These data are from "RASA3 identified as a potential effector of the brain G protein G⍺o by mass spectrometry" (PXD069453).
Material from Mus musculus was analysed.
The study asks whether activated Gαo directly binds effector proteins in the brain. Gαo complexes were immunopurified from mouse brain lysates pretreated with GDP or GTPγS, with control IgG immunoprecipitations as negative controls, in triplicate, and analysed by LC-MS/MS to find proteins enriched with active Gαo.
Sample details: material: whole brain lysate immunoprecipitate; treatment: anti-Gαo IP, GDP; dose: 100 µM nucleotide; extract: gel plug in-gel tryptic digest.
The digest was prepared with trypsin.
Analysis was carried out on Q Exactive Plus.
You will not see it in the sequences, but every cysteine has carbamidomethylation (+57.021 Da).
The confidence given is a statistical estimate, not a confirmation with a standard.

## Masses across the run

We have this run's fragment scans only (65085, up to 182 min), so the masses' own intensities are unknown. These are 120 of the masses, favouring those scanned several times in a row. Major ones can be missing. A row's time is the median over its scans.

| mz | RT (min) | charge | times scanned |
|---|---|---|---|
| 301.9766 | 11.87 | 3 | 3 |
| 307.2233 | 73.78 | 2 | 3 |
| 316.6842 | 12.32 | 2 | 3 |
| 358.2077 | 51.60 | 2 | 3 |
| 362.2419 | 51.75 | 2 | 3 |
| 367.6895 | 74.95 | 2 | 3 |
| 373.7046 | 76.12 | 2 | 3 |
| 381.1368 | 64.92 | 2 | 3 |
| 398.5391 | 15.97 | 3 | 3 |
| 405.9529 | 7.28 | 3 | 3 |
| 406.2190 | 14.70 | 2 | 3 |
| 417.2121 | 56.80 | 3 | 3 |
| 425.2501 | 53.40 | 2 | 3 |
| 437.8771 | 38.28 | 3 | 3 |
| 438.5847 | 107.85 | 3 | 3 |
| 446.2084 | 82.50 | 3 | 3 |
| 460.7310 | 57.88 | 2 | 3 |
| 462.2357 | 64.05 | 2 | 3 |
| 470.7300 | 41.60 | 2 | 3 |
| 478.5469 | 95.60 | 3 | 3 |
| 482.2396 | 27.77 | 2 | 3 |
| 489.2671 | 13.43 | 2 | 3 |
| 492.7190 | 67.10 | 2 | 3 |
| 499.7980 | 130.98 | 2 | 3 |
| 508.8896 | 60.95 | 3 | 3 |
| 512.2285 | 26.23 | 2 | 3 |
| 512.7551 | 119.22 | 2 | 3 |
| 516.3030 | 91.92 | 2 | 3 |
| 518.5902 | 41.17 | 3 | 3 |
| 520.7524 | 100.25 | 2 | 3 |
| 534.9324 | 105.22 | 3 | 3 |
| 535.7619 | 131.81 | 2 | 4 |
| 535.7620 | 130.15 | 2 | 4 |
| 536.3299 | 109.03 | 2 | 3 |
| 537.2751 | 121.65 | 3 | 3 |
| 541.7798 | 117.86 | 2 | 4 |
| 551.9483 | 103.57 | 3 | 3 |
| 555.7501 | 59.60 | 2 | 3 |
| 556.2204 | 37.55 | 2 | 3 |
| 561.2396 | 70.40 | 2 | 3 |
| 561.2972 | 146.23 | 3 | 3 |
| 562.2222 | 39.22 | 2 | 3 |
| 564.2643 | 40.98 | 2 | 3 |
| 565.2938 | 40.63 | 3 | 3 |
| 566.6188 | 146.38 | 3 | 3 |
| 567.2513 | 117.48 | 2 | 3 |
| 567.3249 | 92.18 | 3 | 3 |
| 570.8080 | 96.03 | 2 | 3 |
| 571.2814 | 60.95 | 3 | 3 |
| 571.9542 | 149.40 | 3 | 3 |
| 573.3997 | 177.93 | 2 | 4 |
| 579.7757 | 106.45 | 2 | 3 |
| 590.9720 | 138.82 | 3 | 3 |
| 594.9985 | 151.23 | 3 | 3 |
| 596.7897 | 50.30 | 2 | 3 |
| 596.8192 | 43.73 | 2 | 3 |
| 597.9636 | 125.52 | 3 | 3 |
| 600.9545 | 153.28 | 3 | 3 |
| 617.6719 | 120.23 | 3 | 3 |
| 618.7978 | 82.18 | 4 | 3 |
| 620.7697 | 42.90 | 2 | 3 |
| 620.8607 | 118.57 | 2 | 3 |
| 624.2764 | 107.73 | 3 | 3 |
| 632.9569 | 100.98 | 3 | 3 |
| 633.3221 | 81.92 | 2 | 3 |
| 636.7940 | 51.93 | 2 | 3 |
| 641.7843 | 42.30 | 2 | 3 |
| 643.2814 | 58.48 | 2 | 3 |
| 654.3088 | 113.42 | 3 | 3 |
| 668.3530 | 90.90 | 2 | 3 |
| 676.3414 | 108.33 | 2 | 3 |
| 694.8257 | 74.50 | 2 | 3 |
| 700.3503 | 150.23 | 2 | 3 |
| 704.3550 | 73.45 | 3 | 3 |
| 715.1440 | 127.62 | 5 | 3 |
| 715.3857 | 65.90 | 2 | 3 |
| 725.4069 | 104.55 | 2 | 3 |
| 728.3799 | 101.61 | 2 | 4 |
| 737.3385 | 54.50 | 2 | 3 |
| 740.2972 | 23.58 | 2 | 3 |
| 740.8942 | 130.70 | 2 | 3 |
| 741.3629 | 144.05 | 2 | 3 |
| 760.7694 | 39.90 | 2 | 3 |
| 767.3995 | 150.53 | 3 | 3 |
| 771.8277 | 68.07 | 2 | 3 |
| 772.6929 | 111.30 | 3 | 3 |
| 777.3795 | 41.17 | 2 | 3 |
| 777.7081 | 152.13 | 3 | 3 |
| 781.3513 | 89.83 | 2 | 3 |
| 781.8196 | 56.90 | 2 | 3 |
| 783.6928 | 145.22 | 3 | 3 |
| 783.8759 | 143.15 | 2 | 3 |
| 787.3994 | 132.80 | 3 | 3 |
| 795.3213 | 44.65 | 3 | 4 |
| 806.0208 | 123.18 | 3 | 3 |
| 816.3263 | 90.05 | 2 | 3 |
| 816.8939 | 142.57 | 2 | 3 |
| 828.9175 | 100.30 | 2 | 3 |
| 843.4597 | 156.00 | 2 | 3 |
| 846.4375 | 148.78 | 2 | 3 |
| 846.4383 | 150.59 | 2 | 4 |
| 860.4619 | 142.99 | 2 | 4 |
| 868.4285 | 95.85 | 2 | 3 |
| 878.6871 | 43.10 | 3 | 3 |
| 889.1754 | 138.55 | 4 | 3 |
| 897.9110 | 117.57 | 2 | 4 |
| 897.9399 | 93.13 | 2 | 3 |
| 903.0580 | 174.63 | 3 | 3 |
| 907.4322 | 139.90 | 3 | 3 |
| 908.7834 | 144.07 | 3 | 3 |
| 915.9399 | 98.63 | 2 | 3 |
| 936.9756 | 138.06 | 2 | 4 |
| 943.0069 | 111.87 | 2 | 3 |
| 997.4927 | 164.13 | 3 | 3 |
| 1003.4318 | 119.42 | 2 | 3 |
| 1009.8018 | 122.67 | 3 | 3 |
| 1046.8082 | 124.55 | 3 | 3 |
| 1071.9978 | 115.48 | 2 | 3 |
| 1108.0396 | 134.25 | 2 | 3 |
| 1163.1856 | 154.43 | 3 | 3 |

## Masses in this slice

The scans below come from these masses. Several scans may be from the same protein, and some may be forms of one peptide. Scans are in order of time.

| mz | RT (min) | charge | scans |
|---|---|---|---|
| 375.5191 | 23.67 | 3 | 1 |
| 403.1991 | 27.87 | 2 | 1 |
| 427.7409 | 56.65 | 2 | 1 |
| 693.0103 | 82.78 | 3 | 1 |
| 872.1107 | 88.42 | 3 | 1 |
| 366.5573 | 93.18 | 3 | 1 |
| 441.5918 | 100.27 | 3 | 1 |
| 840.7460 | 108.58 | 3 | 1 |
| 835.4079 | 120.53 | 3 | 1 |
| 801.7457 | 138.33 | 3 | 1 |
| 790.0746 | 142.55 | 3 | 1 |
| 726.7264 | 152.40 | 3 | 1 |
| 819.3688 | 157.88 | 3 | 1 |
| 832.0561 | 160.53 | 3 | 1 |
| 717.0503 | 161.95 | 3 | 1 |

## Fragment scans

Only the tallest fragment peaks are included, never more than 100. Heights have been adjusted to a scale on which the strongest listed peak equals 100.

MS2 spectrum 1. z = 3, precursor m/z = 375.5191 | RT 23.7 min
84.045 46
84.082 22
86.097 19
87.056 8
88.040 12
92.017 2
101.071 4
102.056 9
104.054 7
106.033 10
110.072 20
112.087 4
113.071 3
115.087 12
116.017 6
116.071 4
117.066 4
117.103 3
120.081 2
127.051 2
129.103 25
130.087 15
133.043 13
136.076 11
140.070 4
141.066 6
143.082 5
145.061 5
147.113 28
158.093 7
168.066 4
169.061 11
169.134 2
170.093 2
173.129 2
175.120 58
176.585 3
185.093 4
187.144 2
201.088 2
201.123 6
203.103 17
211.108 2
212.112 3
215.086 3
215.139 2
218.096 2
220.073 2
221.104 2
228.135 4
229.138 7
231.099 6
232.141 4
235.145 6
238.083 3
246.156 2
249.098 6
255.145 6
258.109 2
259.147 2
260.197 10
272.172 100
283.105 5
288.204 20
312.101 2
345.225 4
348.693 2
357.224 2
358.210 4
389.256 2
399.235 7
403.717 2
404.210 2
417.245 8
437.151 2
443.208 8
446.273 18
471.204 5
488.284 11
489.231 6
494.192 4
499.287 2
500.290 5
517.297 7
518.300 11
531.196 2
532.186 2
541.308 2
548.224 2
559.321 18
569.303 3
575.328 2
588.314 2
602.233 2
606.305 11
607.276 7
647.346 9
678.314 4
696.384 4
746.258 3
Peptide call: EGNQHAAELR
Confidence: 99%
Fragment annotation: immonium E-18 (84.045), immonium L/I (86.097), immonium N (87.056), immonium Q (101.071), a1 (102.056), immonium H (110.072), immonium R-17 (112.087), y1-17 (158.093), b2-18 (169.061), y1 (175.120), b3-18 (283.105), y2 (288.204), y6^2+ (348.693), y3-18 (399.235), y7-18^2+ (403.717), y7-17^2+ (404.210), y3 (417.245), y4 (488.284), y5-18 (541.308), b5-18 (548.224), y5 (559.321), y6 (696.384)

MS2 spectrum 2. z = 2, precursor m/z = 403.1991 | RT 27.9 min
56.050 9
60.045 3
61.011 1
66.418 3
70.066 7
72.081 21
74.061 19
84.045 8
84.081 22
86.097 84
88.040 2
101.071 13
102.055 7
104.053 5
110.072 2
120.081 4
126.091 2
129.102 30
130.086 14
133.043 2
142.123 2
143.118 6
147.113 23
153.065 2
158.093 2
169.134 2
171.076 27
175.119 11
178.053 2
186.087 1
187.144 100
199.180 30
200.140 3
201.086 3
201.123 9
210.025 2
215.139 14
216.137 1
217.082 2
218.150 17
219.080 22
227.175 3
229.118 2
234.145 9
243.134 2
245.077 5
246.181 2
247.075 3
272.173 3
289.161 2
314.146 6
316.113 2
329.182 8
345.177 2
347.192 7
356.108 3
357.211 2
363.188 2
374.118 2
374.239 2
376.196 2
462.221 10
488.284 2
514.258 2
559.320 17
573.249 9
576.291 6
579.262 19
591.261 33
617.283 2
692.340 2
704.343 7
Peptide call: TLEDEAK
Confidence: 99%
Fragment annotation: a1 (74.061), immonium E-18 (84.045), immonium K-17 (84.081), immonium L/I (86.097), immonium D (88.040), immonium E (102.055), y1-18 (129.102), y1-17 (130.086), y1 (147.113), a2 (187.144), y2-18 (200.140), int(EA) (201.086), y2-17 (201.123), b2 (215.139), int(ED-28) (217.082), y2 (218.150), int(LE) (243.134), int(ED) (245.077), int(DEA) (316.113), y3-18 (329.182), y3 (347.192), int(EDE-18) (356.108), int(EDE) (374.118), y4 (462.221), y5-18 (573.249), y5 (591.261), y6 (704.343)

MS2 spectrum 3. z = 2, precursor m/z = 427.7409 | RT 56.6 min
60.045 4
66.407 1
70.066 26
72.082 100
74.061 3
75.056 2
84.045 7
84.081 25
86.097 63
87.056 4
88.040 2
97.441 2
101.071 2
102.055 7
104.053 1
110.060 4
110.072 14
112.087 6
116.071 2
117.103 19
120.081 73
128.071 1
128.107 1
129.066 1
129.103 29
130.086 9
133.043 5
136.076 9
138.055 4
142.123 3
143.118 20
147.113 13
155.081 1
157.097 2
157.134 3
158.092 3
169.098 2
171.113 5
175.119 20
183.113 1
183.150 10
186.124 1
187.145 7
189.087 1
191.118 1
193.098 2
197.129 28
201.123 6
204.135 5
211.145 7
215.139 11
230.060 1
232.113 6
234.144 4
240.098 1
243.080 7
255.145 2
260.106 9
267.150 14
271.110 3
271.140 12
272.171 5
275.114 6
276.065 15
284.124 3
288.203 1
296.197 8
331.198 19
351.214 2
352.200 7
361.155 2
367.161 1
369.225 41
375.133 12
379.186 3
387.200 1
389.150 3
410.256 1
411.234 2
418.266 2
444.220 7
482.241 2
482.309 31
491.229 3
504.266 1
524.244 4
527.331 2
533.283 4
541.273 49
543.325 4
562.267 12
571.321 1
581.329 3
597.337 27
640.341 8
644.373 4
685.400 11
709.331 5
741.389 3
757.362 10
Peptide call: LTVPGPDR
Confidence: 99%
Fragment annotation: immonium P (70.066), immonium V (72.082), immonium T (74.061), immonium L/I (86.097), immonium D (88.040), immonium R-17 (112.087), y1-17 (158.092), y1 (175.119), a2 (187.145), b2-18 (197.129), b2 (215.139), y5^2+ (271.140), b3-18 (296.197), int(PGPD) (367.161), y3 (387.200), y4 (444.220), y5-17 (524.244), y5 (541.273), y6 (640.341), y7 (741.389)

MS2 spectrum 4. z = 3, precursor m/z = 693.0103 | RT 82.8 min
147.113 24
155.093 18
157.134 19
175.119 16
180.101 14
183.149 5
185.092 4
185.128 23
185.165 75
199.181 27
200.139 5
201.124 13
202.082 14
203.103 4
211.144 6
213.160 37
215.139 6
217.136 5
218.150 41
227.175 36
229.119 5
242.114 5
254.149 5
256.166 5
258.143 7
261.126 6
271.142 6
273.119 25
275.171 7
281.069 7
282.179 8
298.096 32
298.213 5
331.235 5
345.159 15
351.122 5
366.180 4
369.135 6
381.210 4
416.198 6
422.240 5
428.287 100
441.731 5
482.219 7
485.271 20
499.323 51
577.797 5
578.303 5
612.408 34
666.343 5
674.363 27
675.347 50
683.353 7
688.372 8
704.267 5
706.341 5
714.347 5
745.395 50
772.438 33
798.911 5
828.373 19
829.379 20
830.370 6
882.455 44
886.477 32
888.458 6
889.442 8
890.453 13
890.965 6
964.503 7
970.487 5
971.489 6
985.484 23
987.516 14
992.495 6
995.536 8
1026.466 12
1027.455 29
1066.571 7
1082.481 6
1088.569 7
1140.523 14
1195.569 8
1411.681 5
Peptide call: HCALALANCALHGGQTVQR
Confidence: 99%
Fragment annotation: y1 (175.119), b2 (298.096), b3-18 (351.122), b3 (369.135), y8^2+ (441.731), b4 (482.219), b6 (666.343), y6 (688.372), y13^2+ (706.341), y7 (745.395), b16-18^2+ (829.379), y8 (882.455), y17^2+ (890.453), y18^2+ (970.487), y9 (995.536), y10 (1066.571), b10 (1082.481), b11 (1195.569), y13 (1411.681)

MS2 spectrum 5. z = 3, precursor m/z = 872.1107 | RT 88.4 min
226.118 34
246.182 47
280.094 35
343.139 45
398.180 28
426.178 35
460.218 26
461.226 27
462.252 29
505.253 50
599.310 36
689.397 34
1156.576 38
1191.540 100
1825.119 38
Peptide call: LKQTFAPQSGPQSSSDILEHTDVK as its M+1 isotope
Confidence: 60%
Fragment annotation: y2 (246.182), y4 (462.252), y5 (599.310), b6 (689.397), y10 (1156.576)

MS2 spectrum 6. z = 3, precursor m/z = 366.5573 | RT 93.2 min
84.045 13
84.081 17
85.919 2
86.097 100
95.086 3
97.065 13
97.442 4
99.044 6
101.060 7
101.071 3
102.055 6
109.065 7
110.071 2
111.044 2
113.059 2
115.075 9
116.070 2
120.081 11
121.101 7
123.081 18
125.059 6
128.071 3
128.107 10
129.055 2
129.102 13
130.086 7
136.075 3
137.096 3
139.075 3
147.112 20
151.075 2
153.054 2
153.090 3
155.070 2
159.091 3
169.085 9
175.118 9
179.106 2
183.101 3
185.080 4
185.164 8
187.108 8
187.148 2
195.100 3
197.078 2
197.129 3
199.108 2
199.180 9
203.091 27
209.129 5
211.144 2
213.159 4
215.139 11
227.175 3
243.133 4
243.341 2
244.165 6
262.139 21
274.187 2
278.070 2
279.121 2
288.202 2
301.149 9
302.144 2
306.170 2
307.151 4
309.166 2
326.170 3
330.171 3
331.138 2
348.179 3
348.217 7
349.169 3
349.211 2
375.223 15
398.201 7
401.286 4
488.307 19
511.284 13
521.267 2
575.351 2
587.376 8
Peptide call: GKDPLVLLDK
Confidence: 99%
Fragment annotation: immonium K-17 (84.081), immonium L/I (86.097), y1-18 (129.102), y1-17 (130.086), y1 (147.112), y2 (262.139), b3 (301.149), int(DPL) (326.170), y3 (375.223), b4 (398.201), y4 (488.307), b5 (511.284), y5 (587.376)

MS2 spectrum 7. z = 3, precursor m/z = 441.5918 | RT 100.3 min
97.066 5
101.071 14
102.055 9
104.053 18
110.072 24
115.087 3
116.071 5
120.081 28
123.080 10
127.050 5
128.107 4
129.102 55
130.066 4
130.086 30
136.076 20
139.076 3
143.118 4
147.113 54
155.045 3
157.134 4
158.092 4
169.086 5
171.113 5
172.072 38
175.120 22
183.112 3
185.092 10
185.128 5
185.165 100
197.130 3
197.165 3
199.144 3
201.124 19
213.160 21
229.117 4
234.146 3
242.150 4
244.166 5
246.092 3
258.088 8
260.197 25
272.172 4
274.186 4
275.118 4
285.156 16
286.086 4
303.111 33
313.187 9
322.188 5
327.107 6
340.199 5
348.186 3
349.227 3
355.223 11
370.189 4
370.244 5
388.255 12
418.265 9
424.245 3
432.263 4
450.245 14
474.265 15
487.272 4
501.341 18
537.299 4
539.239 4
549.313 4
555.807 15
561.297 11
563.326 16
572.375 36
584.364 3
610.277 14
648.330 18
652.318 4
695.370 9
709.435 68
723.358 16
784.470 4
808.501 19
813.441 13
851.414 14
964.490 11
Peptide call: VLGNMVHAIQIK
Confidence: 99%
Fragment annotation: immonium Q (101.071), immonium M (104.053), immonium H (110.072), y1-18 (129.102), y1-17 (130.086), int(LG-28) (143.118), y1 (147.113), int(AI-28) (157.134), int(LG) (171.113), int(GN) (172.072), int(AI) (185.128), a2 (185.165), b2 (213.160), int(IQ) (242.150), int(NM) (246.092), y2 (260.197), int(LGN) (285.156), int(GNM) (303.111), int(AIQ) (313.187), int(HAI) (322.188), y6^2+ (355.223), y3-18 (370.244), y3 (388.255), int(HAIQ) (450.245), y4 (501.341), y10^2+ (555.807), y5 (572.375), y6 (709.435), y7 (808.501)

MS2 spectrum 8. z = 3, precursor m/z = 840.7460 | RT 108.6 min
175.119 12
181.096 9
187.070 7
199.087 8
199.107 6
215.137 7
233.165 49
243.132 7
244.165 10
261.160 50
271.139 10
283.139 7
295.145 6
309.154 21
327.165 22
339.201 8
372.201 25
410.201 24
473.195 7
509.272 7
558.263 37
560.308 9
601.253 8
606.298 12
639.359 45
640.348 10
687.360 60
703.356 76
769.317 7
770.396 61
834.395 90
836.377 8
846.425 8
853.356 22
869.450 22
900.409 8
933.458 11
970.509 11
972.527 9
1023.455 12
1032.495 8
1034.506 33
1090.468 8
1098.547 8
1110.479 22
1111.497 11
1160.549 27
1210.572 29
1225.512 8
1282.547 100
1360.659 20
Peptide call: FIIGESQAGEQPTQTVMPGQVM(ox)R
Confidence: 85%
Alternative assignments: FIIGESQAGEQPTQTVM(ox)PGQVMR (prob. 10%)
Fragment annotation (first sequence): y1 (175.119), a2 (233.165), b2 (261.160), int(PGQ) (283.139), y5-17^2+ (295.145), int(QPT-18) (309.154), int(QPT) (327.165), b5 (560.308), y5 (606.298), y6 (703.356), y7-64 (770.396), y7 (834.395), b8 (846.425), y8 (933.458), y9-64 (970.509), b10 (1032.495), y9 (1034.506), b11 (1160.549), y12 (1360.659)

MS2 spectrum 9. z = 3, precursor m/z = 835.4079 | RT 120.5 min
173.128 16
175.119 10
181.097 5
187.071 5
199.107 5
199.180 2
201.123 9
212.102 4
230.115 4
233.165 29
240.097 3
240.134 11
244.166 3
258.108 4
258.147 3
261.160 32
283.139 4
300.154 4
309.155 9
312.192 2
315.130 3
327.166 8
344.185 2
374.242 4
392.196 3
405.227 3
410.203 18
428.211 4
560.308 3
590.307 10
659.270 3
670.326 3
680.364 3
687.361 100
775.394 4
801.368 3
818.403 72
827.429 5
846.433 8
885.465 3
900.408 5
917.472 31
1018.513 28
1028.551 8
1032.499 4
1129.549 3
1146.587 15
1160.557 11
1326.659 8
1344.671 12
Against scan 8, this peptide measures about 16.01 Da lighter. Shared peaks include scan 8's b2, b5, b8, b10, b11 and y1. Shifted by that mass: scan 8's y9 to 1018.513, y12 to 1344.671.
Peptide call: FIIGESQAGEQPTQTVMPGQVMR
Confidence: 90%
Fragment annotation: int(TV-28) (173.128), y1 (175.119), int(PT-18) (181.097), int(GE) (187.071), int(PT) (199.107), int(TV) (201.123), int(TQ-18) (212.102), int(TQ) (230.115), a2 (233.165), int(EQ-18) (240.097), int(EQ) (258.108), b2 (261.160), int(PGQ) (283.139), int(IGE) (300.154), int(QPT-18) (309.155), int(GEQ) (315.130), int(QPT) (327.166), y6^2+ (344.185), b3 (374.242), y3 (405.227), int(PTQT) (428.211), b5 (560.308), y5 (590.307), y6-17 (670.326), y6 (687.361), b7 (775.394), y7-17 (801.368), y7 (818.403), b8 (846.433), y8 (917.472), y9 (1018.513), b10 (1032.499), y10-17 (1129.549), y10 (1146.587), b11 (1160.557), y12-18 (1326.659), y12 (1344.671)

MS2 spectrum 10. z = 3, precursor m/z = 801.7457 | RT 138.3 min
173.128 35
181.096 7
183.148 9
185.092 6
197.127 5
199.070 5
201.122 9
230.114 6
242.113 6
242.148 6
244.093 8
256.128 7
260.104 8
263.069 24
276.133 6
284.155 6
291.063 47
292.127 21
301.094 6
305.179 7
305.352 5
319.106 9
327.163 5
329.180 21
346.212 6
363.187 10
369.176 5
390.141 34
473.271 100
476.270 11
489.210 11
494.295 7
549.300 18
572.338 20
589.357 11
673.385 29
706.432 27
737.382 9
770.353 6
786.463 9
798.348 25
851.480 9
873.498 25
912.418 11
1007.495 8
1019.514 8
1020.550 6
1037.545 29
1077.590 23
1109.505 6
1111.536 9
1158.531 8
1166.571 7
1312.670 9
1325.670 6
Peptide call: VCSAAPPSVLNETGFSLTVPASAK
Confidence: 90%
Fragment annotation: y2-17 (201.122), int(SAA) (230.114), int(PAS) (256.128), b2 (260.104), int(GFS) (292.127), int(CSA-18) (301.094), y3 (305.179), int(CSA) (319.106), int(SAAP) (327.163), int(CSAA) (390.141), y5 (473.271), b5 (489.210), int(PPSVL) (494.295), y6 (572.338), y7 (673.385), b8 (770.353), y8 (786.463), y9 (873.498), y10 (1020.550), y11 (1077.590)

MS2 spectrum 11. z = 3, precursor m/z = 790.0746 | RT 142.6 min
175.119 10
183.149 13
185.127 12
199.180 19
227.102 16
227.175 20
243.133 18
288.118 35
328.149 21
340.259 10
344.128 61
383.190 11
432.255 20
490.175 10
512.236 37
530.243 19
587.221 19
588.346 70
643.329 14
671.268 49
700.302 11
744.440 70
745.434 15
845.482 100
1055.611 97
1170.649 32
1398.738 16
Peptide call: ELSEALPETPMDPITGVGVVASR
Confidence: 99%
Fragment annotation: y1 (175.119), int(AL) (185.127), int(PE) (227.102), b2 (243.133), int(SEA) (288.118), int(PET) (328.149), int(PMD) (344.128), y4 (432.255), b5-18 (512.236), b5 (530.243), y6 (588.346), b6 (643.329), int(PETPMD) (671.268), y8 (744.440), y9 (845.482), y11 (1055.611), y12 (1170.649), y14 (1398.738)

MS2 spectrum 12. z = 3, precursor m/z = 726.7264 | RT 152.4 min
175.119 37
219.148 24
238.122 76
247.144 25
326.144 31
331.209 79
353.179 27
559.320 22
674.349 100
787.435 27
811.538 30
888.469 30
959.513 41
Peptide call: VFMKPGLPTTFATLDIDGVR
Confidence: 90%
Fragment annotation: y1 (175.119), a2 (219.148), b2 (247.144), y3 (331.209), y5 (559.320), y6 (674.349), y7 (787.435), y8 (888.469), y9 (959.513)

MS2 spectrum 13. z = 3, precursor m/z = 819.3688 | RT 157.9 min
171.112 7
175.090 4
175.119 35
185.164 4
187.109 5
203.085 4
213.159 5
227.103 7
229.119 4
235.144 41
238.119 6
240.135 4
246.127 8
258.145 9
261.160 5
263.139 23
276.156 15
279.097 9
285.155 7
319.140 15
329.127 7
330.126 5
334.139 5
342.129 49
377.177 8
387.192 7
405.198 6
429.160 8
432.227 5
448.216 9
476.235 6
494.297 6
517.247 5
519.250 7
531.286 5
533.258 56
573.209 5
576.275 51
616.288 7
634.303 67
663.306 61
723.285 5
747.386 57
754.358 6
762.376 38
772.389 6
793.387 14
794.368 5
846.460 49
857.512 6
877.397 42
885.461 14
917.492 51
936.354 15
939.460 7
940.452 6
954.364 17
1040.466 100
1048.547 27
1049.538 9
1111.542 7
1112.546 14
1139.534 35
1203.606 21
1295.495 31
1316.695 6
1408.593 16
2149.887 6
Peptide call: YVEDTDGSSPEDLMAVLTGAEEK
Confidence: 99%
Fragment annotation: int(AV) (171.112), int(MA-28) (175.090), int(VL-28) (185.164), int(MA) (203.085), int(VL) (213.159), int(PE) (227.103), int(VE) (229.119), a2 (235.144), y2-18 (258.145), b2 (263.139), y2 (276.156), int(PED) (342.129), y3-18 (387.192), y3 (405.198), int(SPED) (429.160), y4 (476.235), y5 (533.258), y6-18 (616.288), y6 (634.303), b6 (723.285), y7 (747.386), y8 (846.460), y9 (917.492), b9-18 (936.354), b9 (954.364), y10 (1048.547), b12 (1295.495), b13 (1408.593)

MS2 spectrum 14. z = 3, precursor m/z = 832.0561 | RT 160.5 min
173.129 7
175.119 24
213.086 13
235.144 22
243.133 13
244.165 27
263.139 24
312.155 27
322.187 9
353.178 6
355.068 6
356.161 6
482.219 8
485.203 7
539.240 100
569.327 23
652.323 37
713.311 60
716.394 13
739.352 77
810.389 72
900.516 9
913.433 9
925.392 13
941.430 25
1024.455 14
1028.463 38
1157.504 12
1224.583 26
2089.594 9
Peptide call: SLPSNGELDPDVLESMASLGCFR
Confidence: 99%
Fragment annotation: a2 (173.129), y1 (175.119), int(DP) (213.086), int(EL) (243.133), int(PDV) (312.155), y2 (322.187), y3 (482.219), int(PSNGE) (485.203), y4 (539.240), y5 (652.323), y6 (739.352), y7 (810.389), b9 (913.433), y8 (941.430), y9 (1028.463), y10 (1157.504), b12 (1224.583)

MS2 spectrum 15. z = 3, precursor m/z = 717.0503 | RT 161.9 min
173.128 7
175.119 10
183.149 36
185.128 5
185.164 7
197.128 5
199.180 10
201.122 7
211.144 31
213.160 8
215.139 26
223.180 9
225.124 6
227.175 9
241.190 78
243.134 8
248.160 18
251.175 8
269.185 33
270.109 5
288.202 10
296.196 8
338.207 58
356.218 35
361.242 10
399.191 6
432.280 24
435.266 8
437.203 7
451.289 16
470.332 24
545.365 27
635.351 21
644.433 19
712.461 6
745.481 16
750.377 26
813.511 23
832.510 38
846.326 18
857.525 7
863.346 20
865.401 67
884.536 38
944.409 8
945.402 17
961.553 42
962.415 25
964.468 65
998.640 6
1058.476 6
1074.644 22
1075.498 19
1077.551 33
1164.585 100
Peptide call: GPDTYNSQVLIESTVIALTK
Confidence: 99%
Fragment annotation: y2 (248.160), b3 (270.109), int(LIE-18) (338.207), int(LIE) (356.218), y3 (361.242), y4 (432.280), y5 (545.365), y6 (644.433), y7 (745.481), y8 (832.510), b8-17 (846.326), b8 (863.346), b9-18 (944.409), b9-17 (945.402), y9 (961.553), b9 (962.415), b10-17 (1058.476), y10 (1074.644), b10 (1075.498)

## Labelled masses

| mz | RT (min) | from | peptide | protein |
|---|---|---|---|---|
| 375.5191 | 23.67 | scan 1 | EGNQHAAELR | Nf1 |
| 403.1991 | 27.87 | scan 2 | TLEDEAK | Myh9 |
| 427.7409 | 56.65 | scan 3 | LTVPGPDR | Sarm1 |
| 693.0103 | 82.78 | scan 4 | HCALALANCALHGGQTVQR | Sarm1 |
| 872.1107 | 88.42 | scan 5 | LKQTFAPQSGPQSSSDILEHTDVK as its M+1 isotope (uncertain) | Rtn3, if the peptide is right |
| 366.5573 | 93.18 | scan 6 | GKDPLVLLDK | Rtn3 |
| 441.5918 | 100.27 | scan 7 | VLGNMVHAIQIK | Nf1 |
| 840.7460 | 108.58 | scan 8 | FIIGESQAGEQPTQTVMPGQVM(ox)R (site uncertain) | Gphn |
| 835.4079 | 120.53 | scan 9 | FIIGESQAGEQPTQTVMPGQVMR | Gphn |
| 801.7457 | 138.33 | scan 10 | VCSAAPPSVLNETGFSLTVPASAK | Rtn3 |
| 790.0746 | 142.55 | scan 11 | ELSEALPETPMDPITGVGVVASR | Mvb12b |
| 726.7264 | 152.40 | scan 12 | VFMKPGLPTTFATLDIDGVR | Gphn |
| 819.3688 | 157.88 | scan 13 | YVEDTDGSSPEDLMAVLTGAEEK | Rtn3 |
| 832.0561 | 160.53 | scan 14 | SLPSNGELDPDVLESMASLGCFR | Brsk1 |
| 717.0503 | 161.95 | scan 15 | GPDTYNSQVLIESTVIALTK | Nf1 |

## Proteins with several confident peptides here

- Scans 1, 7 and 15: 3 peptides of Neurofibromin (Nf1, Q04690). These scans cover residues 126-135, 1003-1014 and 2283-2302 of its 2841 residues.
- Scans 3 and 4: 2 peptides of NAD(+) hydrolase SARM1 (Sarm1, Q6PDS3). These scans cover residues 28-35 and 225-243 of its 724 residues.
- Scans 6, 10 and 13: 3 peptides of Reticulon-3 (Rtn3, Q9ES97). These scans cover residues 118-127, 558-581 and 589-611 of its 964 residues. Scan 5 may belong here too.
- Scans 8, 9 and 12: 2 peptides of Gephyrin (Gphn, Q8BUV3). These scans cover residues 421-443 and 632-651 of its 769 residues.